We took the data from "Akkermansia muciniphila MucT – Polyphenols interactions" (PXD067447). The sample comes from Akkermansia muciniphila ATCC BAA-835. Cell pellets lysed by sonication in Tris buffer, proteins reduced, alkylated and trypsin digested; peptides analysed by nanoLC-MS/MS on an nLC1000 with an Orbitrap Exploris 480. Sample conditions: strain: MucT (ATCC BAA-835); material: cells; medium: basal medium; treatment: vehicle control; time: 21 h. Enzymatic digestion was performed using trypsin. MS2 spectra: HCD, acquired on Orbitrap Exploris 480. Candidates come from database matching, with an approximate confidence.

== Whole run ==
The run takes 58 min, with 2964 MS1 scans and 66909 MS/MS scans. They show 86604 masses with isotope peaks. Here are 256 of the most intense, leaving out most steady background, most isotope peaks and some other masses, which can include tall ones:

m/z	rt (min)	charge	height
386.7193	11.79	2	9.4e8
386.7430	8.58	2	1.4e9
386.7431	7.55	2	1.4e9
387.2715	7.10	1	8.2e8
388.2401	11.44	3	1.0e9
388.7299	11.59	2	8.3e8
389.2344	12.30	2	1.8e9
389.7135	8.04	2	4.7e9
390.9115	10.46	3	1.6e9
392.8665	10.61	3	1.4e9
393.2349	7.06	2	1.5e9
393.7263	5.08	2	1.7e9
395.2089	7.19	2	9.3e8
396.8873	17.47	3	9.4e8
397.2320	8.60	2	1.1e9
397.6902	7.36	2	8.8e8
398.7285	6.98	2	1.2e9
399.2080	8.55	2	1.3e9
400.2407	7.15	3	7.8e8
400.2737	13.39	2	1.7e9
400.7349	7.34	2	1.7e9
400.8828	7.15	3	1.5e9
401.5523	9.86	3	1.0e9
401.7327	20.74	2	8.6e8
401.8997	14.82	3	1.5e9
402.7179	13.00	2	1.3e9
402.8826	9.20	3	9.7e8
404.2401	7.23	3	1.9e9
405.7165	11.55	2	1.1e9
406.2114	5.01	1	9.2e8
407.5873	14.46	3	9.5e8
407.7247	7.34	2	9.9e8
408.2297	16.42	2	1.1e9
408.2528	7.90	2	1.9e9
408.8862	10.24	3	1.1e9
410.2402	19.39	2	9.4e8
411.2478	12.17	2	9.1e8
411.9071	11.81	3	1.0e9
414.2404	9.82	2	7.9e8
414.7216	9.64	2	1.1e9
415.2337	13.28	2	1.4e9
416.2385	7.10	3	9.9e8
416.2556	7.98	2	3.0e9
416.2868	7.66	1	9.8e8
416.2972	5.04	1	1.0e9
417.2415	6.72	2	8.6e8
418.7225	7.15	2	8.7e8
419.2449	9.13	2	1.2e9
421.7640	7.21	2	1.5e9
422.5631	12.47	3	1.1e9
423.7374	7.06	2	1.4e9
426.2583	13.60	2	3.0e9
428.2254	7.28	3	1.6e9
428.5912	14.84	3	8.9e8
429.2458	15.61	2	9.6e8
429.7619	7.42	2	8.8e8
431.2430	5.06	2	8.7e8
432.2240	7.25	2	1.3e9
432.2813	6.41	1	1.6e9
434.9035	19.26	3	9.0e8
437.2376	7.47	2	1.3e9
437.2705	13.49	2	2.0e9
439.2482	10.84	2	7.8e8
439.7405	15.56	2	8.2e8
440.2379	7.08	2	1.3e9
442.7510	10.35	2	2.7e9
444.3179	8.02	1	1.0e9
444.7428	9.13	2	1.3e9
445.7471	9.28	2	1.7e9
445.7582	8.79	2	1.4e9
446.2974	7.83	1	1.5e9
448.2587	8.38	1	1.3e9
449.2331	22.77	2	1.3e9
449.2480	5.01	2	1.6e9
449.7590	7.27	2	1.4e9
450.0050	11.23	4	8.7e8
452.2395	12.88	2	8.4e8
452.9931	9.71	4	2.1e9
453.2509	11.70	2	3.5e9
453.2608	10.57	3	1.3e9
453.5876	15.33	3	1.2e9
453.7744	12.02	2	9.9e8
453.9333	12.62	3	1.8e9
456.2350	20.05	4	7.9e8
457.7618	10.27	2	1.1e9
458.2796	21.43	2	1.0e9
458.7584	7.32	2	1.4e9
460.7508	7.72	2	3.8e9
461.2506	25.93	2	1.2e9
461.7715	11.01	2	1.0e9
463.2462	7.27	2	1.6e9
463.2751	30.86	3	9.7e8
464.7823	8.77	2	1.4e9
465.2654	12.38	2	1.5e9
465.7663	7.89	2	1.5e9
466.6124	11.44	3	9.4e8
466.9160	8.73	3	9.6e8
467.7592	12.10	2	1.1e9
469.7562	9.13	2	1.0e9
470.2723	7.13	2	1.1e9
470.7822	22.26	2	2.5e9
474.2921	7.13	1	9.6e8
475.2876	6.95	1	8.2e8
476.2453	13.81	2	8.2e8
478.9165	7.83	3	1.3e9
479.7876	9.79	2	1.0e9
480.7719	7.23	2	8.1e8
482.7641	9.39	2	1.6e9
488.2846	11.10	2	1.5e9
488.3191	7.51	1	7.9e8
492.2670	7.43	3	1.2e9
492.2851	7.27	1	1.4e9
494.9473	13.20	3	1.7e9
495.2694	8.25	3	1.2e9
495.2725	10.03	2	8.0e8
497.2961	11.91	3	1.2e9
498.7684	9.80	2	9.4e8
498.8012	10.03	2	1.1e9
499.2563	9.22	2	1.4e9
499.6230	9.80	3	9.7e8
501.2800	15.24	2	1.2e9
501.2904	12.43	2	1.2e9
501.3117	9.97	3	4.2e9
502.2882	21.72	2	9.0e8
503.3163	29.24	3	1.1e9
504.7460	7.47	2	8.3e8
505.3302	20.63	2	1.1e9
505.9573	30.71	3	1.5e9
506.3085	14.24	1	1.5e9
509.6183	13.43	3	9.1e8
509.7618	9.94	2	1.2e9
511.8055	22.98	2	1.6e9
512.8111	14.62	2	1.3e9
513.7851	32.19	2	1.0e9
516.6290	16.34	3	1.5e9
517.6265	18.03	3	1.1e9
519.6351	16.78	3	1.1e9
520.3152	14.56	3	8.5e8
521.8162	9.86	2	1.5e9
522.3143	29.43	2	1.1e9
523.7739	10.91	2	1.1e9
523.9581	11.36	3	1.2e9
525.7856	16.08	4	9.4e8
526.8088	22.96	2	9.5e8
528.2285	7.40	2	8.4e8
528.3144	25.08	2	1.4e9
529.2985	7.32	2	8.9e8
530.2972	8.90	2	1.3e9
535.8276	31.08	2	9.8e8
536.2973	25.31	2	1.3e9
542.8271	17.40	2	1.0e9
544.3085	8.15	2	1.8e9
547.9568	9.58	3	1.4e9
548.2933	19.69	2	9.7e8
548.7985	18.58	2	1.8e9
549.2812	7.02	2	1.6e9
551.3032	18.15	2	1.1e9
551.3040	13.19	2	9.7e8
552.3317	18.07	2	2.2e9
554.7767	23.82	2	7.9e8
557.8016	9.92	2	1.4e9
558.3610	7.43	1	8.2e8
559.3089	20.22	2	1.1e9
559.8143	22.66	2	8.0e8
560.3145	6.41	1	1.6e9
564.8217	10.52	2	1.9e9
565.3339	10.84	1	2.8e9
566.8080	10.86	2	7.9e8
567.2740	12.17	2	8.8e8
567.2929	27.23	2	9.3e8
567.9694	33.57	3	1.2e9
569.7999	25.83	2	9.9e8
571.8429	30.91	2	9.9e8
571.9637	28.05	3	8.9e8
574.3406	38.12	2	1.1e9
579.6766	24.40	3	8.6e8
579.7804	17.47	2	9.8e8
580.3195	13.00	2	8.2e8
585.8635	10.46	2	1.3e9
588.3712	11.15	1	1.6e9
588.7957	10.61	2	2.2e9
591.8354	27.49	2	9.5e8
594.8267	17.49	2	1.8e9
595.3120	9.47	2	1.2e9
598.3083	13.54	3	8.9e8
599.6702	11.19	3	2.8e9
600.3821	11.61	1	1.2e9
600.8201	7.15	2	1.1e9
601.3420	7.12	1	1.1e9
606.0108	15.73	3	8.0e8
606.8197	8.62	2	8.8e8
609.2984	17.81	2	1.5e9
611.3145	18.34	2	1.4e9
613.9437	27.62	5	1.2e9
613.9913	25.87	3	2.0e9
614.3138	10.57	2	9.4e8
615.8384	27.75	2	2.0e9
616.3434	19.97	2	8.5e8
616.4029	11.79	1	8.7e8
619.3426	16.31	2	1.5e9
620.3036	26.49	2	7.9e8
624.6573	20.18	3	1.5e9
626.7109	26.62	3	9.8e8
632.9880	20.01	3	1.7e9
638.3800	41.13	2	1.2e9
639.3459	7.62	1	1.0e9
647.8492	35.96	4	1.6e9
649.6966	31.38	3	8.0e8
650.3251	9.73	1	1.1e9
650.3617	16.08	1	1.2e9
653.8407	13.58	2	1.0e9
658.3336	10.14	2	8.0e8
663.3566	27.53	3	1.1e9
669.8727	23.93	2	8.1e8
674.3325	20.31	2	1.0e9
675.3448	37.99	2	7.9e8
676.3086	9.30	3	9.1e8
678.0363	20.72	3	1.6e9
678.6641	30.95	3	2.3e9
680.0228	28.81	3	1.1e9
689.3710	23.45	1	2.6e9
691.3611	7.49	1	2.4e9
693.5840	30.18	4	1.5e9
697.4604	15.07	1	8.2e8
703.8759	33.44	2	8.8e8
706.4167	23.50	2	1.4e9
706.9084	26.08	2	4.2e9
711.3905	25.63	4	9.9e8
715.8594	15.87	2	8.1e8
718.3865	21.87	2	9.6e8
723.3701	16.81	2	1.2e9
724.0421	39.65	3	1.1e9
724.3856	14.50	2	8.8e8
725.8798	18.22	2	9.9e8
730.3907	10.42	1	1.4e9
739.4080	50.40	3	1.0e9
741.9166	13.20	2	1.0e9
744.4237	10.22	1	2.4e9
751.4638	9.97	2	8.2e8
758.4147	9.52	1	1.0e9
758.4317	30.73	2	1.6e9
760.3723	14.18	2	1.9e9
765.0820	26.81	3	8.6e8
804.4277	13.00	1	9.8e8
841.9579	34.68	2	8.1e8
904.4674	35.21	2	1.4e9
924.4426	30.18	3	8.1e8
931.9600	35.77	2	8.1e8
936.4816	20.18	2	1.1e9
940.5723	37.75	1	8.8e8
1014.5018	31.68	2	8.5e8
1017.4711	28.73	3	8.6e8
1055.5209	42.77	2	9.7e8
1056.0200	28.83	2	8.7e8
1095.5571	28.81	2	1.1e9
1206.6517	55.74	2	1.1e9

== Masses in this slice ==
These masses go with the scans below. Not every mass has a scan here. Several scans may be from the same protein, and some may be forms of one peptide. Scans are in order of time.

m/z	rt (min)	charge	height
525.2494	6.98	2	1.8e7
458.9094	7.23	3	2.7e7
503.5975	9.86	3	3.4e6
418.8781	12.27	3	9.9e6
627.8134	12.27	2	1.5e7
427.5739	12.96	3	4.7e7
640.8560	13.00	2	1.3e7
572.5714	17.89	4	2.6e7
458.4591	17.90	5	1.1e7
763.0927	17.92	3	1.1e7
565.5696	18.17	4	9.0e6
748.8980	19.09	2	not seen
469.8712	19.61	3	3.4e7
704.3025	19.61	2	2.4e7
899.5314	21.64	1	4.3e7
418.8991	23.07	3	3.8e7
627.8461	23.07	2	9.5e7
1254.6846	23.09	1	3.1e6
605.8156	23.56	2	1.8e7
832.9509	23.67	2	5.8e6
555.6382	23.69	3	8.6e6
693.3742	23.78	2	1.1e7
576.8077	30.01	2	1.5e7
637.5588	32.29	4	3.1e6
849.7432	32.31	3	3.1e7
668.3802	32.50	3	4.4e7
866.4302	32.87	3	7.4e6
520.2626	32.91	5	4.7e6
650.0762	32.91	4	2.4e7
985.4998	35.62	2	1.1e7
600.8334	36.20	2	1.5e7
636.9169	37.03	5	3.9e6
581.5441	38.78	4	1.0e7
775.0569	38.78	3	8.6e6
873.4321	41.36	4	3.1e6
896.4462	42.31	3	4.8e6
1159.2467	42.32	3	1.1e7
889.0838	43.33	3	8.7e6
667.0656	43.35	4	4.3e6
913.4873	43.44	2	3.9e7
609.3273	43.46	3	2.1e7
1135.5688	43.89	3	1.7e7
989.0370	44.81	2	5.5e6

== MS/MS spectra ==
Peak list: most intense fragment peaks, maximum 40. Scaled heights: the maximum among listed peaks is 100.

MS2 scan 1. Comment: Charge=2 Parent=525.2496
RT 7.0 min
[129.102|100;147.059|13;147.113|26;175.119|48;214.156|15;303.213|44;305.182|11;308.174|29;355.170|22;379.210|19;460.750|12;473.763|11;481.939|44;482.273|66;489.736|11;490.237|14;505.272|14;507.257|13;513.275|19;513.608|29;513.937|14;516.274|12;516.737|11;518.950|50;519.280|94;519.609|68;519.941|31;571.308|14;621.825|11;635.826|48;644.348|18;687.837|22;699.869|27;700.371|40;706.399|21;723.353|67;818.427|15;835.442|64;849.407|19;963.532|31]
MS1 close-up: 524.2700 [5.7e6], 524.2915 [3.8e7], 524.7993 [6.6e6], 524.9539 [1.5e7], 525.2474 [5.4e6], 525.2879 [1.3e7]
Peak assignments:
m/z 129.102: y1-H2O
m/z 147.059: a2
m/z 147.113: y1
m/z 489.736: y8++
m/z 516.737: precursor-NH3++
Peptide: ACQEKDEVK
Certainty: strong

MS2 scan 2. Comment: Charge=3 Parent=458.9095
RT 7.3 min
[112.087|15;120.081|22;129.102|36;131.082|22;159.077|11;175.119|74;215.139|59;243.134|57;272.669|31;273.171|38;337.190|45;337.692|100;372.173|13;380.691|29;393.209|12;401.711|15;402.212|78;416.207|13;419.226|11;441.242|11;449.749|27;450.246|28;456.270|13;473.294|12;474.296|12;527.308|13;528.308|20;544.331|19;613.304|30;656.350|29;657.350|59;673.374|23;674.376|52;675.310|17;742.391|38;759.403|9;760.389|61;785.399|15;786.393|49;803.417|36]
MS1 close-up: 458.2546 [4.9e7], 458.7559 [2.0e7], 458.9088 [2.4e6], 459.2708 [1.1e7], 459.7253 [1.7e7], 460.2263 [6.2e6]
Peak assignments:
m/z 120.081: imm(F)
m/z 129.102: y1-H2O
m/z 372.173: y7-NH3++
m/z 380.691: y7++
m/z 416.207: y8++
m/z 419.226: y4
m/z 613.304: y6
Peptide: DLVKSAFGHSGQK with an M+1 precursor
Certainty: moderate

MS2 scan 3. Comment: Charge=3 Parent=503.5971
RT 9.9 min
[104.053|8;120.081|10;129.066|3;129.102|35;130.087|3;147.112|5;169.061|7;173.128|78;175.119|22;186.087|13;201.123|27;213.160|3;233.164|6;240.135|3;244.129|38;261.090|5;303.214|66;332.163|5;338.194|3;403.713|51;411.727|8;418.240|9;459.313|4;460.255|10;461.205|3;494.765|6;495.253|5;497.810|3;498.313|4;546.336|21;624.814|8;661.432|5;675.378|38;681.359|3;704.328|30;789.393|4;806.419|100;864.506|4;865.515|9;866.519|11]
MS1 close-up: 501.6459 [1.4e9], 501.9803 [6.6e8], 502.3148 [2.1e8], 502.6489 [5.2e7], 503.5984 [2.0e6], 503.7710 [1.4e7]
Peak assignments:
m/z 120.081: imm(F)
m/z 129.102: y1-H2O
m/z 130.087: y1-NH3
m/z 147.112: y1
m/z 233.164: a2
m/z 624.814: y10++
m/z 681.359: y11++
Peptide: FLKAC(+71.04)QEKDEVK
Certainty: very weak

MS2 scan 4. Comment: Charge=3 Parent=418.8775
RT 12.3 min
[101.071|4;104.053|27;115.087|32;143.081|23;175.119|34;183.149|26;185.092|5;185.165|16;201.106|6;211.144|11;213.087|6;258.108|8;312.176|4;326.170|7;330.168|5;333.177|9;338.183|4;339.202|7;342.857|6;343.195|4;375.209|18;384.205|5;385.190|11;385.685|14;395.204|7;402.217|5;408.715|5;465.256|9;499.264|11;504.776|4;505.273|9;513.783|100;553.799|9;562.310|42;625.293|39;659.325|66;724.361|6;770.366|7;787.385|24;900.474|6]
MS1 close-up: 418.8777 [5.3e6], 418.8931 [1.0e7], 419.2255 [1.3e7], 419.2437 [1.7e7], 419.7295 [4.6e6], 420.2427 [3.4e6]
Peak assignments:
m/z 101.071: imm(Q)
m/z 115.087: a2
m/z 143.081: b2
m/z 175.119: y1
m/z 258.108: b3
m/z 326.170: int. DPI
m/z 330.168: y5++
m/z 333.177: y8+++
m/z 338.183: y2
m/z 339.202: int. PIQ
m/z 385.190: y6-H2O++
m/z 385.685: y6-NH3++
m/z 499.264: y8++
m/z 659.325: y5
m/z 787.385: y6
m/z 900.474: y7
Peptide: AADPIQPSHYR
Certainty: very strong

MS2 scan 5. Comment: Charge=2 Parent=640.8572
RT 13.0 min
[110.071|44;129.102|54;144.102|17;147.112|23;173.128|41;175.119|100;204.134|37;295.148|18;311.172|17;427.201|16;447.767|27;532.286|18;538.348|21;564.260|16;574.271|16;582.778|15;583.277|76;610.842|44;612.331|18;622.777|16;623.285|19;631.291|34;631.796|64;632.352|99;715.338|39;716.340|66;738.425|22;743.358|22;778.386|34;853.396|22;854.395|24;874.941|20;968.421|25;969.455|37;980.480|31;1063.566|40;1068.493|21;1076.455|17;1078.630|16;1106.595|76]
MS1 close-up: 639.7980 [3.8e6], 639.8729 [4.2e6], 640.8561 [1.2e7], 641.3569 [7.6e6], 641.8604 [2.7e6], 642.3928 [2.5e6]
Peak assignments:
m/z 110.071: imm(H)
m/z 173.128: a2
m/z 175.119: y1
m/z 295.148: y2-NH3
m/z 447.767: y7++
m/z 532.286: y9-NH3++
m/z 538.348: y4
m/z 738.425: y6
m/z 1063.566: y9-NH3
m/z 1106.595: b10
Peptide: SIGERAEILHR
Certainty: strong

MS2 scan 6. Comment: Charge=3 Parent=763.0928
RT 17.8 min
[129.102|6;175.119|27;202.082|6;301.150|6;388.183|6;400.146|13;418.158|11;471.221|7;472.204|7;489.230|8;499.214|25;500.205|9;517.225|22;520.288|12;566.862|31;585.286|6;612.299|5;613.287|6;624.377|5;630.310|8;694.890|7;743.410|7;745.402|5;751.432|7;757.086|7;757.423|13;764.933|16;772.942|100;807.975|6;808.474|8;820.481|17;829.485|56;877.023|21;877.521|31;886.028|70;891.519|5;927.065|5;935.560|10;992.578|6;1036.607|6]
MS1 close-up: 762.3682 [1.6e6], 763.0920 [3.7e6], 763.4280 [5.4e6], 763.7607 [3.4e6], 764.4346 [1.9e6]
Peak assignments:
m/z 175.119: y1
m/z 202.082: int. SN
m/z 301.150: int. SNV
m/z 388.183: int. SSNV
m/z 400.146: b4-H2O
m/z 418.158: b4
m/z 489.230: a5
m/z 499.214: b5-H2O
m/z 517.225: b5
m/z 566.862: y9++
m/z 612.299: b6-H2O
m/z 613.287: b6-NH3
m/z 624.377: y10++
m/z 630.310: b6
m/z 757.086: precursor-H2O+++
m/z 757.423: precursor-NH3+++
m/z 772.942: y13++
m/z 820.481: y14-H2O++
m/z 829.485: y14++
m/z 877.023: y15-H2O++
m/z 877.521: y15-NH3++
m/z 886.028: y15++
m/z 935.560: y16++
m/z 992.578: y17++
Peptide: ESSNVILPAEDGKLRPHLRR
Certainty: strong

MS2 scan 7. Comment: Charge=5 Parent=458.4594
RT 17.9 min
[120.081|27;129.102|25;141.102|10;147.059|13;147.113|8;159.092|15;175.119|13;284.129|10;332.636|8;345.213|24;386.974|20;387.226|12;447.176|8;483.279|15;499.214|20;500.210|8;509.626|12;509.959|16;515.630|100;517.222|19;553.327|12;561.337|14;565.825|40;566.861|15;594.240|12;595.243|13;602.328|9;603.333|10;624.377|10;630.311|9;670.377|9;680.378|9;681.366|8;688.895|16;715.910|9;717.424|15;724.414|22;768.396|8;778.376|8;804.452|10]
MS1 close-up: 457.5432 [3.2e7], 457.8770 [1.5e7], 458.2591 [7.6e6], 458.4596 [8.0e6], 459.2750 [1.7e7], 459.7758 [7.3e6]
Peak assignments:
m/z 175.119: y1
m/z 483.279: y12+++
m/z 499.214: b5-H2O
m/z 515.630: y13+++
m/z 517.222: b5
m/z 553.327: y14+++
m/z 566.861: y9++
m/z 624.377: y10++
m/z 630.311: b6
m/z 680.378: y11-NH3++
m/z 688.895: y11++
m/z 724.414: y12++
Peptide: ESSNVILPAEDGKLRPHLRR with an M+1 precursor
Certainty: strong

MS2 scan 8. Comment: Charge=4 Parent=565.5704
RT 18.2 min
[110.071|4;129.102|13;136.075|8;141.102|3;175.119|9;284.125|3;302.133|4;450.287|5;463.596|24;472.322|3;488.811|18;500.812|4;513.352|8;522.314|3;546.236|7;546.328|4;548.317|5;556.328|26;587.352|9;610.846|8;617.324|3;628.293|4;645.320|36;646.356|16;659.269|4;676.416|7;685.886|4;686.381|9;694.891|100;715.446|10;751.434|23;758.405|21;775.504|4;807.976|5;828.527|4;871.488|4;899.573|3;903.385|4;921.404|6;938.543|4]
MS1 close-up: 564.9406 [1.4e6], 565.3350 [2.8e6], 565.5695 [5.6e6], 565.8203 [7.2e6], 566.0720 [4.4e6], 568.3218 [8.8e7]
Peak assignments:
m/z 110.071: imm(H)
m/z 175.119: y1
m/z 463.596: y12+++
m/z 488.811: y8++
m/z 522.314: y4
m/z 546.328: y9++
m/z 610.846: y10++
m/z 617.324: a6
m/z 628.293: b6-NH3
m/z 645.320: b6
m/z 685.886: y12-H2O++
m/z 686.381: y12-NH3++
m/z 694.891: y12++
m/z 751.434: y13++
m/z 758.405: b7
m/z 807.976: y14++
m/z 871.488: b8
Peptide: KESSNVILPAEDGKLRPHLR
Certainty: strong
Probably co-isolated: TDRDNGVYVYPLRK (3+), giving y4 513.352, b6 659.269, y5 676.416, b8 921.404, y7 938.543

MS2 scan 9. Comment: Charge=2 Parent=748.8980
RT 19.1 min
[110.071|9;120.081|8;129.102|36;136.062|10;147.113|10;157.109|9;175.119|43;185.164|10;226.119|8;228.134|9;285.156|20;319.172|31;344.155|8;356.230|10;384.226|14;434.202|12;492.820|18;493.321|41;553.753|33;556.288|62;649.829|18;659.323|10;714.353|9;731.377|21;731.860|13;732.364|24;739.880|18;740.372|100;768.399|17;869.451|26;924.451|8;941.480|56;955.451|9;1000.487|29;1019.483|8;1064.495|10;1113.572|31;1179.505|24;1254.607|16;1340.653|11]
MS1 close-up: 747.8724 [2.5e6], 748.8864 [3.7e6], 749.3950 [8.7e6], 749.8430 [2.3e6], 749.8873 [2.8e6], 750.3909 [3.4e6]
Peak assignments:
m/z 129.102: y1-H2O
m/z 147.113: y1
m/z 228.134: b2
m/z 285.156: b3
m/z 356.230: a4
m/z 384.226: b4
m/z 768.399: y7
m/z 869.451: y8
m/z 1000.487: y9
m/z 1019.483: b10-NH3
m/z 1113.572: y10
Peptide: LNGVIMTGSYRTGK
Certainty: very strong

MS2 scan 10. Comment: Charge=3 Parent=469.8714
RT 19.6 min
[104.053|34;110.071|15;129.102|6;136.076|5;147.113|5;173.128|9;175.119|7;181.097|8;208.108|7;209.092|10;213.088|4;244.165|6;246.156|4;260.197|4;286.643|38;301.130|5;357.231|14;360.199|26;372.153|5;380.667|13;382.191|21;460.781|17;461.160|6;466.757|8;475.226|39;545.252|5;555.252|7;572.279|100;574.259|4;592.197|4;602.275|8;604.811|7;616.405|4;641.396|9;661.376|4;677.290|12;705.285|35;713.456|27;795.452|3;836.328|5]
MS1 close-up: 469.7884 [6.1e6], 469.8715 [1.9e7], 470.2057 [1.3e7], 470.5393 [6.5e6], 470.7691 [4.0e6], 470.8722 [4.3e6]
Peak assignments:
m/z 104.053: imm(M)
m/z 110.071: imm(H)
m/z 136.076: imm(Y)
m/z 175.119: y1
m/z 213.088: int. PD
m/z 246.156: y2
m/z 286.643: y5++
m/z 301.130: int. HY
m/z 360.199: y3
m/z 382.191: b3
m/z 461.160: int. HYGC
m/z 475.226: y4
m/z 545.252: b4
m/z 555.252: y5-NH3
m/z 572.279: y5
m/z 602.275: b5
m/z 677.290: a6
m/z 705.285: b6
m/z 836.328: b7
Peptide: MLHYGCMPDNAR
Certainty: very strong

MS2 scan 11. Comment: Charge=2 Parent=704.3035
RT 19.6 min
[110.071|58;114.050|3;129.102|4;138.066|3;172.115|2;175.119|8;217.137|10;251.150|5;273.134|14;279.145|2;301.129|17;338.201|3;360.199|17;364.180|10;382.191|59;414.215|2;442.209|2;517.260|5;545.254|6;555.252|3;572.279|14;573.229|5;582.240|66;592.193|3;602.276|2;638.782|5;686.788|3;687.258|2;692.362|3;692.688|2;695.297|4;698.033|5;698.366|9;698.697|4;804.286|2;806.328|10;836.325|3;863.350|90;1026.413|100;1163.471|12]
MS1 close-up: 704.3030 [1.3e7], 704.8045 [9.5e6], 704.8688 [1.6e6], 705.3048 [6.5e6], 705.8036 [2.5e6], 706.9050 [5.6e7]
The same neutral mass as scan 10, at another charge and at about the same time. The peaks in common include scan 10's b3, b4, b5, b7, y1, y3 and y5.
Peak assignments:
m/z 110.071: imm(H)
m/z 175.119: y1
m/z 217.137: a2
m/z 251.150: int. LH
m/z 273.134: int. HY-CO
m/z 301.129: int. HY
m/z 360.199: y3
m/z 364.180: b3-H2O
m/z 382.191: b3
m/z 414.215: int. LHY
m/z 517.260: a4
m/z 545.254: b4
m/z 555.252: y5-NH3
m/z 572.279: y5
m/z 573.229: y10-H2O++
m/z 582.240: y10++
m/z 602.276: b5
m/z 638.782: y11++
m/z 695.297: precursor-H2O++
m/z 806.328: y7
m/z 836.325: b7
m/z 863.350: y8
m/z 1026.413: y9
m/z 1163.471: y10
Peptide: MLHYGCMPDNAR
Certainty: very strong

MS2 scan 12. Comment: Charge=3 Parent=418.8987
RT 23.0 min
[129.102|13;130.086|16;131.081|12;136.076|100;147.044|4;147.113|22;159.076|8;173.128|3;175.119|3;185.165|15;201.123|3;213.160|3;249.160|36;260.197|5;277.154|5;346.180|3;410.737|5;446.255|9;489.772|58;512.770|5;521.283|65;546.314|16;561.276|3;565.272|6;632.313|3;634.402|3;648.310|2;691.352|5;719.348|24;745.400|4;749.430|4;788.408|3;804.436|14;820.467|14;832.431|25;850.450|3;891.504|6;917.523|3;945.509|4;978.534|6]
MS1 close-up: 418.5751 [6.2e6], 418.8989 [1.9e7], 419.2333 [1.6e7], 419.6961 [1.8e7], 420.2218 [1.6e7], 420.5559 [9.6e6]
Peak assignments:
m/z 129.102: y1-H2O
m/z 130.086: y1-NH3
m/z 131.081: int. SA-CO
m/z 136.076: imm(Y)
m/z 147.113: y1
m/z 159.076: int. SA
m/z 173.128: int. LS-CO
m/z 201.123: int. LS
m/z 249.160: a2
m/z 260.197: y2
m/z 277.154: b2
m/z 346.180: b3-H2O
m/z 410.737: y7++
m/z 446.255: y8++
m/z 489.772: y9++
m/z 546.314: y10++
m/z 634.402: y5
m/z 749.430: y6
m/z 820.467: y7
m/z 891.504: y8
m/z 978.534: y9
Peptide: YLSAADRFAIK
Certainty: very strong

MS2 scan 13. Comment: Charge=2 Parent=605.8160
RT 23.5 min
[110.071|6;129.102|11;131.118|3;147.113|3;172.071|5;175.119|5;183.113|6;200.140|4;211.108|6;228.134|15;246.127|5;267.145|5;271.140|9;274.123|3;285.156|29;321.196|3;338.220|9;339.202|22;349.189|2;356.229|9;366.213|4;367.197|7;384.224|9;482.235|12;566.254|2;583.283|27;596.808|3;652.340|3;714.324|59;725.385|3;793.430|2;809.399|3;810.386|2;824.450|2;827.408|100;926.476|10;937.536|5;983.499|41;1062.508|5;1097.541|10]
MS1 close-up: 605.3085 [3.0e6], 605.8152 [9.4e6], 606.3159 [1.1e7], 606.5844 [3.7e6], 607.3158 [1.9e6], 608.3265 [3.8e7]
Compared with scan 9, the neutral mass is about 286.16 Da lighter. Shared peaks include that scan's b2, b3 and b4. Moved by the same mass: that scan's y7 to 482.235 (y4 here), y8 to 583.283 (y5 here), y9 to 714.324 (y6 here), y10 to 827.408 (y7 here).
Peak assignments:
m/z 172.071: int. NG
m/z 175.119: y1
m/z 200.140: a2
m/z 211.108: b2-NH3
m/z 228.134: b2
m/z 267.145: b3-H2O
m/z 271.140: int. NGV
m/z 285.156: b3
m/z 356.229: a4
m/z 366.213: b4-H2O
m/z 367.197: b4-NH3
m/z 384.224: b4
m/z 482.235: y4
m/z 566.254: y5-NH3
m/z 583.283: y5
m/z 596.808: precursor-H2O++
m/z 714.324: y6
m/z 809.399: y7-H2O
m/z 810.386: y7-NH3
m/z 827.408: y7
m/z 926.476: y8
m/z 983.499: y9
m/z 1097.541: y10
Peptide: LNGVIMTGSYR
Certainty: very strong

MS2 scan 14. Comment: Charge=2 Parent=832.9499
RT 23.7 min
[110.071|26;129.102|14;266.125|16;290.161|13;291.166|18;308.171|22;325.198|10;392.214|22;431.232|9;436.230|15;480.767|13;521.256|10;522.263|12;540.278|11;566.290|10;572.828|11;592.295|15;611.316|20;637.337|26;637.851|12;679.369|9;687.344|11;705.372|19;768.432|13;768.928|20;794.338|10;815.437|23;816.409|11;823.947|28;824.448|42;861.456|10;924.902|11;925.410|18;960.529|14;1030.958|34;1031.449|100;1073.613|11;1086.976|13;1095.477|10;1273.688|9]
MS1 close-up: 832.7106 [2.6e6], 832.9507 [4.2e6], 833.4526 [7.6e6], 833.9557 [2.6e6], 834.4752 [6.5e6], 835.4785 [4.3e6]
Peak assignments:
m/z 110.071: imm(H)
m/z 129.102: y1-H2O
m/z 291.166: y3
m/z 392.214: y4
m/z 431.232: b7++
m/z 480.767: b8++
m/z 521.256: y5
m/z 572.828: b10++
m/z 592.295: y6
m/z 611.316: b5
m/z 705.372: y7
m/z 768.432: y14++
m/z 768.928: y14++ M+1
m/z 823.947: precursor-H2O++
m/z 824.448: precursor-NH3++
m/z 861.456: b7
m/z 960.529: b8
m/z 1073.613: b9
m/z 1273.688: b11
Peptide: ELRPDLHVLAETSGK
Certainty: very strong

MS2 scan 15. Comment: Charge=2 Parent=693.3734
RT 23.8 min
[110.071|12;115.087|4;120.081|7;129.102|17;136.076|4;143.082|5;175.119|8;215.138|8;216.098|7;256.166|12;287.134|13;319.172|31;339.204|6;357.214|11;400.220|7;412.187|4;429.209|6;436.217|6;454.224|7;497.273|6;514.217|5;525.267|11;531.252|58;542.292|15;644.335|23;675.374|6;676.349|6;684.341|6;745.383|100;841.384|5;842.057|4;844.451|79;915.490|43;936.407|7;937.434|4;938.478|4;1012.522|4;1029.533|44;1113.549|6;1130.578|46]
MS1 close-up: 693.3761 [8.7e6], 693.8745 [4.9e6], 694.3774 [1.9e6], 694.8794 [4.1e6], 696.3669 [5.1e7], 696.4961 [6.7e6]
Peak assignments:
m/z 115.087: a2
m/z 143.082: b2
m/z 175.119: y1
m/z 215.138: int. IT
m/z 216.098: int. TN
m/z 256.166: b3
m/z 287.134: int. TNA
m/z 319.172: y3
m/z 339.204: b4-H2O
m/z 357.214: b4
m/z 400.220: int. AITN
m/z 525.267: b6-NH3
m/z 531.252: y5
m/z 542.292: b6
m/z 644.335: y6
m/z 745.383: y7
m/z 844.451: y8
m/z 915.490: y9
m/z 1029.533: y10
m/z 1113.549: y11-NH3
m/z 1130.578: y11
Peptide: AAITNAVTLPDGSR
Certainty: very strong

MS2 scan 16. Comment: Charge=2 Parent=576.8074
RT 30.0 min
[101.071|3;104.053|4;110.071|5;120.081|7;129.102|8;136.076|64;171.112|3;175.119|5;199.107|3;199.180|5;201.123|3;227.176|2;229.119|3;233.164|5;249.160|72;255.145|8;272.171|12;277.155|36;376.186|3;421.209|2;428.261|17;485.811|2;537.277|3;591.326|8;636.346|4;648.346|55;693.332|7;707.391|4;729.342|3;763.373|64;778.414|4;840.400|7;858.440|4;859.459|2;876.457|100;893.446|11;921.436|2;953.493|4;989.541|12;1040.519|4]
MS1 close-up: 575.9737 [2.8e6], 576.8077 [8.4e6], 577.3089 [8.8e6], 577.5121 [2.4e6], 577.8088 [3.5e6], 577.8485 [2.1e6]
Peak assignments:
m/z 136.076: imm(Y)
m/z 175.119: y1
m/z 199.180: int. LL-CO
m/z 201.123: int. LD-CO
m/z 227.176: int. LL
m/z 229.119: int. LD
m/z 249.160: a2
m/z 255.145: y2-NH3
m/z 272.171: y2
m/z 277.155: b2
m/z 428.261: y4
m/z 591.326: y5
m/z 648.346: y6
m/z 763.373: y7
m/z 858.440: y8-H2O
m/z 876.457: y8
m/z 989.541: y9
Peptide: YLLDGYGVPR
Certainty: very strong
Probably co-isolated: IFDAAVSFGAR (2+), giving b3 376.186, y5 537.277, y6 636.346, y9 893.446, y10 1040.519

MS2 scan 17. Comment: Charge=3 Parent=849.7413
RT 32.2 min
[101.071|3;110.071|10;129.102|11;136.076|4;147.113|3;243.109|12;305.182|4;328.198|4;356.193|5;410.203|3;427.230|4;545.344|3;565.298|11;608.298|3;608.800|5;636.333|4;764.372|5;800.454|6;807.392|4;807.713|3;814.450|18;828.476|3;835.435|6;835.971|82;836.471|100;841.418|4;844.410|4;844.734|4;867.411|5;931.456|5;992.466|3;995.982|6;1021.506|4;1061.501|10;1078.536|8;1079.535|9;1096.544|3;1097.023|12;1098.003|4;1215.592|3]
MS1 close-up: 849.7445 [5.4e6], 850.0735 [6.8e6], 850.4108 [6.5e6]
Peak assignments:
m/z 101.071: a2
m/z 110.071: imm(H)
m/z 129.102: y1-H2O
m/z 136.076: imm(Y)
m/z 147.113: y1
m/z 243.109: b3
m/z 305.182: y3
m/z 328.198: a4
m/z 356.193: b4
m/z 410.203: b5-NH3
m/z 427.230: b5
m/z 565.298: y5
m/z 608.298: y11++
m/z 608.800: y11++ M+1
m/z 636.333: y6
m/z 835.435: y8
m/z 1021.506: y9
m/z 1061.501: y10-NH3
m/z 1078.536: y10
m/z 1079.535: y10 M+1
m/z 1096.544: b11-H2O
m/z 1215.592: y11
Peptide: GANLAMEKVEASMHGWAQAPYGTK
Certainty: strong

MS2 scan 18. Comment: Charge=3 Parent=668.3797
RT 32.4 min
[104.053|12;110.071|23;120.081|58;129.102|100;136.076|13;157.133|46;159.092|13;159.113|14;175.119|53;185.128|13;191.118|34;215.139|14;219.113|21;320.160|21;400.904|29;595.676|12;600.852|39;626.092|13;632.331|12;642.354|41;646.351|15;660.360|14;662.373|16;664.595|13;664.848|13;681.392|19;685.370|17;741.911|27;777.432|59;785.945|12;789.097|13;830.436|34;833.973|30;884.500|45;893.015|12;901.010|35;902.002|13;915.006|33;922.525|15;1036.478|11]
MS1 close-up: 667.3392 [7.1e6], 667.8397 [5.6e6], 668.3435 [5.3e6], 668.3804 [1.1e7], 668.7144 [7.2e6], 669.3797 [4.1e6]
Peak assignments:
m/z 120.081: imm(F)
m/z 157.133: int. LA-CO
m/z 175.119: y1
m/z 185.128: int. LA
m/z 191.118: a2
m/z 215.139: int. TL
m/z 219.113: b2
m/z 320.160: b3
m/z 595.676: y16+++
m/z 600.852: y10++
m/z 642.354: y6
m/z 662.373: precursor-H2O+++
m/z 681.392: b12++
m/z 685.370: y12-NH3++
m/z 741.911: y13-NH3++
m/z 777.432: y14-NH3++
m/z 785.945: y14++
m/z 833.973: y15-NH3++
m/z 884.500: y16-NH3++
m/z 893.015: y16++
m/z 915.006: b17++
Peptide: AFTLALADRVFRPSSPVR
Certainty: strong

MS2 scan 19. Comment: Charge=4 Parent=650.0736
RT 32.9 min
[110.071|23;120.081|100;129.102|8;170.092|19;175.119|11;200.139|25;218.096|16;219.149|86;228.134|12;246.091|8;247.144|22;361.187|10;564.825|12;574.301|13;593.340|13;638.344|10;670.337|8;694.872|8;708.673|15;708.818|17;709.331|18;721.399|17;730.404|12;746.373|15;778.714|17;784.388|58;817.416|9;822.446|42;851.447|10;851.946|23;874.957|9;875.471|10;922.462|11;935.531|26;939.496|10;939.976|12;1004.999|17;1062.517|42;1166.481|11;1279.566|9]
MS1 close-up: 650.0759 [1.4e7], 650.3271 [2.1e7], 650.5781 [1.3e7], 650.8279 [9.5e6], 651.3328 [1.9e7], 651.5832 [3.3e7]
Peak assignments:
m/z 110.071: imm(H)
m/z 120.081: imm(F)
m/z 175.119: y1
m/z 200.139: int. NL-CO
m/z 219.149: a2
m/z 228.134: int. NL
m/z 247.144: b2
m/z 361.187: b3
m/z 593.340: y10++
m/z 670.337: y16+++
m/z 708.673: y17+++
m/z 721.399: y6
m/z 746.373: y18+++
m/z 784.388: y19+++
m/z 817.416: y20+++
m/z 822.446: y7
m/z 874.957: y14++
m/z 935.531: y8
m/z 1004.999: y16++
m/z 1062.517: y17++
Peptide: FVNLDMEEYRDLHLTAEAFKR
Certainty: very strong

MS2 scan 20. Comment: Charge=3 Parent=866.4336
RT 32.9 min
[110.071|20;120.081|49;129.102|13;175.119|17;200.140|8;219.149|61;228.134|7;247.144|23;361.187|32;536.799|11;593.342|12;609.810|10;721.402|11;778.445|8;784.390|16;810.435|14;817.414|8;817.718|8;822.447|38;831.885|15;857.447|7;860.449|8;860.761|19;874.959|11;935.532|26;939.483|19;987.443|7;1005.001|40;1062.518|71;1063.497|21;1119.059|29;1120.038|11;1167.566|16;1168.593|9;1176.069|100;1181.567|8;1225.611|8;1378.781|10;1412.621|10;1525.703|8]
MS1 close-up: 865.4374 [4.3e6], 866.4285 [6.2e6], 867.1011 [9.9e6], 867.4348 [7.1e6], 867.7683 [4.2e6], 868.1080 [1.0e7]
The same neutral mass as scan 19, at another charge and at about the same time. The peaks in common include that scan's y7, y8, y10++, y14++, y16++, y17++, y19+++ and y20+++.
Peak assignments:
m/z 110.071: imm(H)
m/z 120.081: imm(F)
m/z 175.119: y1
m/z 200.140: int. NL-CO
m/z 219.149: a2
m/z 228.134: int. NL
m/z 247.144: b2
m/z 361.187: b3
m/z 536.799: y9++
m/z 593.342: y10++
m/z 721.402: y6
m/z 784.390: y19+++
m/z 810.435: y13++
m/z 817.414: y20+++
m/z 822.447: y7
m/z 831.885: b13++
m/z 860.761: precursor-NH3+++
m/z 874.959: y14++
m/z 935.532: y8
m/z 939.483: y15++
m/z 1005.001: y16++
m/z 1062.518: y17++
m/z 1119.059: y18++
m/z 1167.566: y19-NH3++
m/z 1176.069: y19++
m/z 1225.611: y20++
m/z 1412.621: b11
m/z 1525.703: b12
Peptide: FVNLDMEEYRDLHLTAEAFKR
Certainty: very strong

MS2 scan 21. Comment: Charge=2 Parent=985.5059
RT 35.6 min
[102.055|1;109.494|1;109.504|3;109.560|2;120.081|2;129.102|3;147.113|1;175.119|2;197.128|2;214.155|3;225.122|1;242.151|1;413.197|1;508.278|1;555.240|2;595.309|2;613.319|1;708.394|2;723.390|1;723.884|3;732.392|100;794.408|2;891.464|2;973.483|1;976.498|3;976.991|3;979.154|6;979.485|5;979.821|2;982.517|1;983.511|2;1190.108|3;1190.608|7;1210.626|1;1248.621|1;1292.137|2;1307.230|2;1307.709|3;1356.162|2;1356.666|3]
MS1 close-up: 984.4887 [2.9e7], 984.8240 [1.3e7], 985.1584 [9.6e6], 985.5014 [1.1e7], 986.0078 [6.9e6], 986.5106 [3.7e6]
Peak assignments:
m/z 120.081: imm(F)
m/z 175.119: y1
m/z 723.390: y13-H2O++
m/z 723.884: y13-NH3++
m/z 732.392: y13++
m/z 976.498: precursor-H2O++
m/z 976.991: precursor-NH3++
m/z 983.511: y9
m/z 1210.626: y11
Peptide: FLMDPRLNGVIMTGSYR
Certainty: weak
Other contenders: FLMDPRLNGVIM(+15.99)TGSFR, very weak
The evidence is split between these peptides.

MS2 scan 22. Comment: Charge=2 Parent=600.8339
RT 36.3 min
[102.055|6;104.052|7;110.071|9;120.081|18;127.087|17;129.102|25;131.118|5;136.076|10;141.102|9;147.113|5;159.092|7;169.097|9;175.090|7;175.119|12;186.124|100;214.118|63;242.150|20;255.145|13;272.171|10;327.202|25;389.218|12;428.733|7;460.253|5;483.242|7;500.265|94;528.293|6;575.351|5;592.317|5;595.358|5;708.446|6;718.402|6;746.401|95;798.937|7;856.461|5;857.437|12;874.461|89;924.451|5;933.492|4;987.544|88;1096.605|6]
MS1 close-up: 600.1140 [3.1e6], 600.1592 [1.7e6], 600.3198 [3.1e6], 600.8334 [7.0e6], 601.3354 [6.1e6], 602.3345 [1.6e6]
Peak assignments:
m/z 104.052: imm(M)
m/z 120.081: imm(F)
m/z 175.119: y1
m/z 186.124: a2
m/z 214.118: b2
m/z 242.150: int. LQ
m/z 255.145: y2-NH3
m/z 272.171: y2
m/z 327.202: b3
m/z 389.218: int. LQF
m/z 483.242: y4-NH3
m/z 500.265: y4
m/z 592.317: precursor-NH3++
m/z 746.401: y6
m/z 857.437: y7-NH3
m/z 874.461: y7
m/z 987.544: y8
Peptide: NVLQFVPMPR
Certainty: very strong

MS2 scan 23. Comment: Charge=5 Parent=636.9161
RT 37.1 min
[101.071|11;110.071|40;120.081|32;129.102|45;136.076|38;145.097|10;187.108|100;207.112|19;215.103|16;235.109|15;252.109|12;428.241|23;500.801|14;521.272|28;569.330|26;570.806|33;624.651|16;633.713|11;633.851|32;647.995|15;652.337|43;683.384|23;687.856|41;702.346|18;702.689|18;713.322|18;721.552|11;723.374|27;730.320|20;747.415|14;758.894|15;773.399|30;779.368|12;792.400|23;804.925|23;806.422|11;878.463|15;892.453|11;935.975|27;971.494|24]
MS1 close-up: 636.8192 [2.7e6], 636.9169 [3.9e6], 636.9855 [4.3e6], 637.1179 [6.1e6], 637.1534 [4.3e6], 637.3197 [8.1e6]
Peak assignments:
m/z 101.071: imm(Q)
m/z 110.071: imm(H)
m/z 120.081: imm(F)
m/z 136.076: imm(Y)
m/z 187.108: int. VS
m/z 207.112: int. AY-CO
m/z 235.109: int. AY
m/z 252.109: b2
m/z 500.801: y9++
m/z 569.330: y10++
m/z 633.851: y11++
m/z 647.995: y17+++
m/z 683.384: y12++
m/z 702.346: y18+++
m/z 713.322: b12++
m/z 730.320: b6
m/z 747.415: y13++
m/z 804.925: y14++
m/z 878.463: y15++
m/z 935.975: y16++
m/z 971.494: y17++
Peptide: HNEVSYKFAYADFDQVEHALVTADRVR
Certainty: strong

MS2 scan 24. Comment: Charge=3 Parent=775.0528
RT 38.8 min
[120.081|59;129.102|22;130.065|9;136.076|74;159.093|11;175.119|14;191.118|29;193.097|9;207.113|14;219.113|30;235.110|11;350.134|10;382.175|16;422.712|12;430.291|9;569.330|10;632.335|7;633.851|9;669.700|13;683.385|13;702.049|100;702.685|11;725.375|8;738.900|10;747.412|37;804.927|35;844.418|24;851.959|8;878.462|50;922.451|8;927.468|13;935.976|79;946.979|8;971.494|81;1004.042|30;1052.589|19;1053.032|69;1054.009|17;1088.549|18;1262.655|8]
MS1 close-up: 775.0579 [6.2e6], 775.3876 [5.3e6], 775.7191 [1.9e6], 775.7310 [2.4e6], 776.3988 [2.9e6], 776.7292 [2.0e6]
Against scan 23, this peptide measures about 857.41 Da lighter. The peaks in common include scan 23's y10++, y11++, y12++, y13++, y14++, y15++, y16++ and y17++.
Peak assignments:
m/z 120.081: imm(F)
m/z 136.076: imm(Y)
m/z 175.119: y1
m/z 191.118: a2
m/z 207.113: int. AY-CO
m/z 219.113: b2
m/z 235.110: int. AY
m/z 350.134: int. YAD
m/z 382.175: b3
m/z 430.291: y3
m/z 569.330: y10++
m/z 633.851: y11++
m/z 683.385: y12++
m/z 738.900: y13-NH3++
m/z 747.412: y13++
m/z 804.927: y14++
m/z 878.462: y15++
m/z 927.468: y16-NH3++
m/z 935.976: y16++
m/z 971.494: y17++
m/z 1053.032: y18++
m/z 1088.549: y19++
Peptide: FAYADFDQVEHALVTADRVR
Certainty: very strong

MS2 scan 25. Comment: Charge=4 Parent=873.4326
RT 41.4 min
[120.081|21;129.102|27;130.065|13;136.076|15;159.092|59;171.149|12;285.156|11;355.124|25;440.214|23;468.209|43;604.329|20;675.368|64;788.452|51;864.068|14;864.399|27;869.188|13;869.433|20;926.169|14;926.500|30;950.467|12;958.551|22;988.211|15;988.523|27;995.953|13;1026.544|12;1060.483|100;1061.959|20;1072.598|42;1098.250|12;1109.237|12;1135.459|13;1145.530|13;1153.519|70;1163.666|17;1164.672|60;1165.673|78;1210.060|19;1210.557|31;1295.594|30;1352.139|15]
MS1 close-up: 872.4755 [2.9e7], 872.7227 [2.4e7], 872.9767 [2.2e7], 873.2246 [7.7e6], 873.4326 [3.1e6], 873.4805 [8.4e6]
Peak assignments:
m/z 120.081: imm(F)
m/z 129.102: y1-H2O
m/z 159.092: imm(W)
m/z 285.156: int. ING
m/z 604.329: y5
m/z 675.368: y6
m/z 788.452: y7
m/z 864.068: b22+++
m/z 864.399: b22+++ M+1
m/z 869.188: precursor-NH3++++
m/z 869.433: precursor-NH3++++ M+1
m/z 958.551: y9
m/z 995.953: b17++
m/z 1060.483: b18++
m/z 1072.598: y10
m/z 1135.459: b10
m/z 1153.519: b19++
m/z 1210.060: b20++
m/z 1210.557: b20++ M+1
m/z 1295.594: b22++
m/z 1352.139: b23++
Peptide: DAFANERDTDWSLRQNAEWINGLIAAEKEK
Certainty: strong

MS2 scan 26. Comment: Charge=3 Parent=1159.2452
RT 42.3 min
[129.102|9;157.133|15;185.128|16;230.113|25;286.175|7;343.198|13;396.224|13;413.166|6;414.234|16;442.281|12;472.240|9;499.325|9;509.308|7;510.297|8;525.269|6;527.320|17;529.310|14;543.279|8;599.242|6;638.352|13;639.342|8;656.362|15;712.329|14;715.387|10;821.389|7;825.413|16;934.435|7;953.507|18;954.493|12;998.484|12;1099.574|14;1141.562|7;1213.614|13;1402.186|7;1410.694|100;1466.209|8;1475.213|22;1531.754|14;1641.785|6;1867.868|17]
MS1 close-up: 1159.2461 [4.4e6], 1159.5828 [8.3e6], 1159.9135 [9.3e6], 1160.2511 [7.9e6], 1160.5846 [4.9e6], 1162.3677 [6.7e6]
Peak assignments:
m/z 157.133: a2
m/z 185.128: b2
m/z 230.113: int. TQ
m/z 286.175: b3
m/z 343.198: int. LTQ
m/z 396.224: b4-H2O
m/z 413.166: int. EPGE
m/z 414.234: b4
m/z 442.281: y4
m/z 472.240: int. TQLE
m/z 499.325: a5
m/z 509.308: b5-H2O
m/z 510.297: b5-NH3
m/z 527.320: b5
m/z 529.310: y5
m/z 638.352: b6-H2O
m/z 639.342: b6-NH3
m/z 656.362: b6
m/z 712.329: int. PGEEWL
m/z 715.387: y6
m/z 821.389: y14++
m/z 934.435: y16++
m/z 998.484: y17++
m/z 1099.574: y9
m/z 1213.614: y10
m/z 1402.186: y24-NH3++
m/z 1410.694: y24++
m/z 1466.209: y25-H2O++
m/z 1475.213: y25++
m/z 1531.754: y26++
m/z 1641.785: y14
m/z 1867.868: y16
Peptide: ALTQLEPGEEWLLKPEPSEDNPC(+71.04)LWSPGIR
Certainty: weak

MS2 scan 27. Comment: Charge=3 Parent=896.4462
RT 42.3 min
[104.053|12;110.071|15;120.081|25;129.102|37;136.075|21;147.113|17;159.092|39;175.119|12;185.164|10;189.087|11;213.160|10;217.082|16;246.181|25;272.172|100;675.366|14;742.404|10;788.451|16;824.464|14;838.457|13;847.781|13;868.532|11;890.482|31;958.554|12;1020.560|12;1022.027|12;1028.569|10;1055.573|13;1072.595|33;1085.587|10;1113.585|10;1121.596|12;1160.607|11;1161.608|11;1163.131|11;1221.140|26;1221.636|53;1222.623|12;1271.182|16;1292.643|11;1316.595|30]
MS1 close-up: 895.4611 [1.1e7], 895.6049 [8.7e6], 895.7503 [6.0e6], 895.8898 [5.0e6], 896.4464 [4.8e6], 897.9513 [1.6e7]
Compared with scan 25, this peptide measures about 803.38 Da lighter. The peaks in common include that scan's y6, y7, y9 and y10.
Peak assignments:
m/z 129.102: y1-H2O
m/z 147.113: y1
m/z 159.092: imm(W)
m/z 189.087: a2
m/z 217.082: b2
m/z 675.366: y6
m/z 788.451: y7
m/z 958.554: y9
m/z 1055.573: y10-NH3
m/z 1072.595: y10
m/z 1085.587: y19++
m/z 1316.595: b11
Peptide: DTDWSLRQNAEWINGLIAAEKEK
Certainty: strong

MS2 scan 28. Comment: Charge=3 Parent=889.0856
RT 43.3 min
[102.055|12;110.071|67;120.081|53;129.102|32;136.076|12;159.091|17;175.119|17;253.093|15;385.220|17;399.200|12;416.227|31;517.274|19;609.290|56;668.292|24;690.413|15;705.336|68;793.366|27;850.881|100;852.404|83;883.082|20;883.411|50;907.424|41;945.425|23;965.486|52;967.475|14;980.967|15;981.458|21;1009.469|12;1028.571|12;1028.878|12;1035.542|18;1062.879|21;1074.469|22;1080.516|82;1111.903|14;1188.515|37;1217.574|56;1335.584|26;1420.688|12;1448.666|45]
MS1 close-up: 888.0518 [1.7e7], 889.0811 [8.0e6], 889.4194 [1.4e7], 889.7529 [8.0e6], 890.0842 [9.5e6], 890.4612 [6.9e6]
Peak assignments:
m/z 102.055: imm(E)
m/z 110.071: imm(H)
m/z 120.081: imm(F)
m/z 175.119: y1
m/z 253.093: int. HD
m/z 385.220: b3
m/z 399.200: y4-NH3
m/z 416.227: y4
m/z 517.274: y5
m/z 609.290: y11++
m/z 668.292: b11++
m/z 705.336: y7
m/z 793.366: b13++
m/z 850.881: b14++
m/z 852.404: y8
m/z 883.082: precursor-H2O+++
m/z 883.411: precursor-NH3+++
m/z 907.424: b15++
m/z 945.425: b8
m/z 965.486: y9
m/z 1009.469: b17++
m/z 1074.469: b9
m/z 1080.516: y10
m/z 1188.515: b10
m/z 1217.574: y11
m/z 1335.584: b11
m/z 1448.666: b12
Peptide: RLDENTSEENFLHDLFGMTPGSR
Certainty: very strong

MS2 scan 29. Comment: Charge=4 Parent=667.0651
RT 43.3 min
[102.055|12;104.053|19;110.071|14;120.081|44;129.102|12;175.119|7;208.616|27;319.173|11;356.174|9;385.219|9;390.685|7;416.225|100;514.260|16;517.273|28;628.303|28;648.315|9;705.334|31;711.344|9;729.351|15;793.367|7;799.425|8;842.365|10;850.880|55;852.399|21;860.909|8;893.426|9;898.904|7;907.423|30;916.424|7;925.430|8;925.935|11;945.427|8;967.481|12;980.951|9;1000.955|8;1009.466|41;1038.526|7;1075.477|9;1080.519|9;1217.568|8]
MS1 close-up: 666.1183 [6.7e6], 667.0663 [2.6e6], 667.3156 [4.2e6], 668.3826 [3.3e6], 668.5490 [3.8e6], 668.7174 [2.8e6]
The same neutral mass as scan 28, in a different charge state and at about the same time. Shared peaks include that scan's b17++, y1, y4, y5, y7, y8, y10 and y11.
Peak assignments:
m/z 102.055: imm(E)
m/z 104.053: imm(M)
m/z 110.071: imm(H)
m/z 120.081: imm(F)
m/z 175.119: y1
m/z 208.616: y4++
m/z 319.173: y3
m/z 356.174: b6-H2O++
m/z 385.219: b3
m/z 416.225: y4
m/z 514.260: b4
m/z 517.273: y5
m/z 628.303: b5
m/z 648.315: y6
m/z 705.334: y7
m/z 711.344: b6-H2O
m/z 729.351: b6
m/z 793.367: b13++
m/z 842.365: b14-NH3++
m/z 850.880: b14++
m/z 852.399: y8
m/z 860.909: y15++
m/z 898.904: b15-NH3++
m/z 907.423: b15++
m/z 916.424: y16-H2O++
m/z 925.430: y16++
m/z 925.935: y16++ M+1
m/z 945.427: b8
m/z 980.951: b16++
m/z 1000.955: b17-NH3++
m/z 1009.466: b17++
m/z 1080.519: y10
m/z 1217.568: y11
Peptide: RLDENTSEENFLHDLFGMTPGSR
Certainty: very strong

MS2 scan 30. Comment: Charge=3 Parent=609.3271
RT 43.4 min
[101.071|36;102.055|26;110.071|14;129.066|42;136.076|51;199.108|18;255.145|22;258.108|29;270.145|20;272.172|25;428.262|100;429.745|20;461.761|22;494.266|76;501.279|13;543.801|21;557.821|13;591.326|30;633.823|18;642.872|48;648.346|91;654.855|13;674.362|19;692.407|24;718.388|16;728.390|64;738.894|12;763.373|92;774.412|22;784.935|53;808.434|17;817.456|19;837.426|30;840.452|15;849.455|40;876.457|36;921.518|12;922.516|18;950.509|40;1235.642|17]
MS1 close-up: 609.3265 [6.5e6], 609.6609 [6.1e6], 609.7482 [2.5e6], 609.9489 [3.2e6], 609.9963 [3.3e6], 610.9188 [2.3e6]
Compared with scan 16, this peptide measures about 673.36 Da heavier. The peaks in common include that scan's y2, y4, y5, y6, y7 and y8. Moved by the same mass: that scan's b2 to 950.509 (b8 here).
Peak assignments:
m/z 101.071: a2
m/z 102.055: imm(E)
m/z 129.066: b2
m/z 136.076: imm(Y)
m/z 255.145: y2-NH3
m/z 258.108: b3
m/z 272.172: y2
m/z 428.262: y4
m/z 591.326: y5
m/z 648.346: y6
m/z 654.855: y11++
m/z 674.362: b6
m/z 728.390: y12++
m/z 763.373: y7
m/z 784.935: y13++
m/z 837.426: b7
m/z 840.452: y14-H2O++
m/z 849.455: y14++
m/z 876.457: y8
m/z 922.516: a8
m/z 950.509: b8
m/z 1235.642: b11
Peptide: GAELFRYLLDGYGVPR
Certainty: very strong

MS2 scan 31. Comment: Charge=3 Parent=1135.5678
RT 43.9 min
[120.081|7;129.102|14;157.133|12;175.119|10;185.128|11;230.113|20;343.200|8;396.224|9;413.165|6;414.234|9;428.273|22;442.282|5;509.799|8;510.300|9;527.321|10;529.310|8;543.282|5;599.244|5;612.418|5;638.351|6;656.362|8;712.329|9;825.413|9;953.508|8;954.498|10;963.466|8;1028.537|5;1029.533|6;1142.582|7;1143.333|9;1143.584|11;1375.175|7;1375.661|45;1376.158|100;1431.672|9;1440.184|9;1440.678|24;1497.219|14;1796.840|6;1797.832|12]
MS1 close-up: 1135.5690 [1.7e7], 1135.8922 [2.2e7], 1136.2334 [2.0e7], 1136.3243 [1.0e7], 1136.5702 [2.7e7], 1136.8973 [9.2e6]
Peak assignments:
m/z 157.133: a2
m/z 175.119: y1
m/z 185.128: b2
m/z 343.200: int. LTQ
m/z 396.224: b4-H2O
m/z 413.165: int. EPGE
m/z 414.234: b4
m/z 442.282: y4
m/z 510.300: b5-NH3
m/z 527.321: b5
m/z 529.310: y5
m/z 599.244: int. PGEEW
m/z 638.351: b6-H2O
m/z 656.362: b6
m/z 712.329: int. PGEEWL
m/z 1028.537: y9
m/z 1029.533: y9 M+1
m/z 1142.582: y10
m/z 1375.175: y24++
m/z 1796.840: y16
m/z 1797.832: y16 M+1
Peptide: ALTQLEPGEEWLLKPEPSEDNPCLWSPGIR
Certainty: strong

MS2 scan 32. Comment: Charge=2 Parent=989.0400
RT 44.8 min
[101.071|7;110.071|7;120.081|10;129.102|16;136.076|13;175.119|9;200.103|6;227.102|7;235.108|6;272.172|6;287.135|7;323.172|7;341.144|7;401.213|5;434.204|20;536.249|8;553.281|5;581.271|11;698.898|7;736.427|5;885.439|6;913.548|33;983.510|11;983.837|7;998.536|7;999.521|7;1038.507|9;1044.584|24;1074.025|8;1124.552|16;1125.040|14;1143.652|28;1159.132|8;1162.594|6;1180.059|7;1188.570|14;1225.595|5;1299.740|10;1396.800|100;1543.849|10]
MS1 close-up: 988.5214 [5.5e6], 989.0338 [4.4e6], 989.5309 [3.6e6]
Peak assignments:
m/z 101.071: imm(Q)
m/z 120.081: imm(F)
m/z 175.119: y1
m/z 200.103: int. AQ
m/z 235.108: b2
m/z 287.135: int. SAQ
m/z 434.204: b4
m/z 581.271: b5
m/z 698.898: y13++
m/z 913.548: y8
m/z 1044.584: y9
m/z 1143.652: y10
m/z 1299.740: y12
m/z 1396.800: y13
m/z 1543.849: y14
Peptide: FSAQFPGVVMPVITSQLR
Certainty: strong

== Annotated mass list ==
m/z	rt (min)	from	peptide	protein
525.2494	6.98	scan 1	ACQEKDEVK	L-glutamate gamma-semialdehyde dehydrogenase (B2UPA5)
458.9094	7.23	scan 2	DLVKSAFGHSGQK with an M+1 precursor (uncertain)	L-glutamate gamma-semialdehyde dehydrogenase (B2UPA5), if the peptide is right
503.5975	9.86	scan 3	FLKAC(+71.04)QEKDEVK (only a guess)	L-glutamate gamma-semialdehyde dehydrogenase (B2UPA5), if the peptide is right
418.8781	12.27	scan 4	AADPIQPSHYR	L-glutamate gamma-semialdehyde dehydrogenase (B2UPA5)
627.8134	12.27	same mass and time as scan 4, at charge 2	AADPIQPSHYR	L-glutamate gamma-semialdehyde dehydrogenase (B2UPA5)
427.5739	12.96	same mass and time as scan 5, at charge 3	SIGERAEILHR	L-glutamate gamma-semialdehyde dehydrogenase (B2UPA5)
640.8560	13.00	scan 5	SIGERAEILHR	L-glutamate gamma-semialdehyde dehydrogenase (B2UPA5)
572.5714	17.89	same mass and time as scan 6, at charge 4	ESSNVILPAEDGKLRPHLRR	L-glutamate gamma-semialdehyde dehydrogenase (B2UPA5)
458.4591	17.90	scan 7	ESSNVILPAEDGKLRPHLRR with an M+1 precursor	L-glutamate gamma-semialdehyde dehydrogenase (B2UPA5)
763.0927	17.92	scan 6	ESSNVILPAEDGKLRPHLRR	L-glutamate gamma-semialdehyde dehydrogenase (B2UPA5)
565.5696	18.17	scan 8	KESSNVILPAEDGKLRPHLR	L-glutamate gamma-semialdehyde dehydrogenase (B2UPA5)
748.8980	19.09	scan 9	LNGVIMTGSYRTGK	L-glutamate gamma-semialdehyde dehydrogenase (B2UPA5)
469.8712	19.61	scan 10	MLHYGCMPDNAR	L-glutamate gamma-semialdehyde dehydrogenase (B2UPA5)
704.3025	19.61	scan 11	MLHYGCMPDNAR	L-glutamate gamma-semialdehyde dehydrogenase (B2UPA5)
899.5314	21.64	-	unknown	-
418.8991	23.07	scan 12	YLSAADRFAIK	L-glutamate gamma-semialdehyde dehydrogenase (B2UPA5)
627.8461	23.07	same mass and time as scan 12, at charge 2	YLSAADRFAIK	L-glutamate gamma-semialdehyde dehydrogenase (B2UPA5)
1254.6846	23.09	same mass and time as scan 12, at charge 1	YLSAADRFAIK	L-glutamate gamma-semialdehyde dehydrogenase (B2UPA5)
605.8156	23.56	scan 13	LNGVIMTGSYR	L-glutamate gamma-semialdehyde dehydrogenase (B2UPA5)
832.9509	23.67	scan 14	ELRPDLHVLAETSGK	L-glutamate gamma-semialdehyde dehydrogenase (B2UPA5)
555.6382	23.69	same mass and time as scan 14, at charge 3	ELRPDLHVLAETSGK	L-glutamate gamma-semialdehyde dehydrogenase (B2UPA5)
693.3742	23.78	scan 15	AAITNAVTLPDGSR	L-glutamate gamma-semialdehyde dehydrogenase (B2UPA5)
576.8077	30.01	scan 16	YLLDGYGVPR	L-glutamate gamma-semialdehyde dehydrogenase (B2UPA5)
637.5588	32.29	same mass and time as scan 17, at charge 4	GANLAMEKVEASMHGWAQAPYGTK	L-glutamate gamma-semialdehyde dehydrogenase (B2UPA5)
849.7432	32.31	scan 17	GANLAMEKVEASMHGWAQAPYGTK	L-glutamate gamma-semialdehyde dehydrogenase (B2UPA5)
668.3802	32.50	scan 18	AFTLALADRVFRPSSPVR	L-glutamate gamma-semialdehyde dehydrogenase (B2UPA5)
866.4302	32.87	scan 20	FVNLDMEEYRDLHLTAEAFKR	L-glutamate gamma-semialdehyde dehydrogenase (B2UPA5)
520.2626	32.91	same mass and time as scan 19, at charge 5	FVNLDMEEYRDLHLTAEAFKR	L-glutamate gamma-semialdehyde dehydrogenase (B2UPA5)
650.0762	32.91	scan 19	FVNLDMEEYRDLHLTAEAFKR	L-glutamate gamma-semialdehyde dehydrogenase (B2UPA5)
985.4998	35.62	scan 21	FLMDPRLNGVIMTGSYR (only a guess)	L-glutamate gamma-semialdehyde dehydrogenase (B2UPA5), if the peptide is right
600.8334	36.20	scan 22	NVLQFVPMPR	L-glutamate gamma-semialdehyde dehydrogenase (B2UPA5)
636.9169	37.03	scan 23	HNEVSYKFAYADFDQVEHALVTADRVR	L-glutamate gamma-semialdehyde dehydrogenase (B2UPA5)
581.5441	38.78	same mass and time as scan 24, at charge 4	FAYADFDQVEHALVTADRVR	L-glutamate gamma-semialdehyde dehydrogenase (B2UPA5)
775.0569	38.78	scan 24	FAYADFDQVEHALVTADRVR	L-glutamate gamma-semialdehyde dehydrogenase (B2UPA5)
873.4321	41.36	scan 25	DAFANERDTDWSLRQNAEWINGLIAAEKEK	L-glutamate gamma-semialdehyde dehydrogenase (B2UPA5)
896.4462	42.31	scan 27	DTDWSLRQNAEWINGLIAAEKEK	L-glutamate gamma-semialdehyde dehydrogenase (B2UPA5)
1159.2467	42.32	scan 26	ALTQLEPGEEWLLKPEPSEDNPC(+71.04)LWSPGIR (only a guess)	L-glutamate gamma-semialdehyde dehydrogenase (B2UPA5), if the peptide is right
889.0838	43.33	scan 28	RLDENTSEENFLHDLFGMTPGSR	L-glutamate gamma-semialdehyde dehydrogenase (B2UPA5)
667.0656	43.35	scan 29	RLDENTSEENFLHDLFGMTPGSR	L-glutamate gamma-semialdehyde dehydrogenase (B2UPA5)
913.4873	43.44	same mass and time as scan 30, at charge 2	GAELFRYLLDGYGVPR	L-glutamate gamma-semialdehyde dehydrogenase (B2UPA5)
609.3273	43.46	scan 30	GAELFRYLLDGYGVPR	L-glutamate gamma-semialdehyde dehydrogenase (B2UPA5)
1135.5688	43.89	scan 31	ALTQLEPGEEWLLKPEPSEDNPCLWSPGIR	L-glutamate gamma-semialdehyde dehydrogenase (B2UPA5)
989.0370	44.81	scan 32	FSAQFPGVVMPVITSQLR	L-glutamate gamma-semialdehyde dehydrogenase (B2UPA5)

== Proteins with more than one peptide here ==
- Scans 1, 4, 5, 6, 7, 8, 9, 10, 11, 12, 13, 14, 15, 16, 17, 18, 19, 20, 22, 23, 24, 25, 27, 28, 29, 30, 31 and 32: 24 peptides of L-glutamate gamma-semialdehyde dehydrogenase (Amuc_2066, B2UPA5). These scans cover residues 64-108, 113-151, 226-239, 243-263, 315-338, 348-359, 434-456, 468-476, 486-526, 554-580, 587-597, 713-722, 735-748, 752-766 and 851-880 of its 1193 residues. Scans 2, 3, 21 and 26 may belong here too.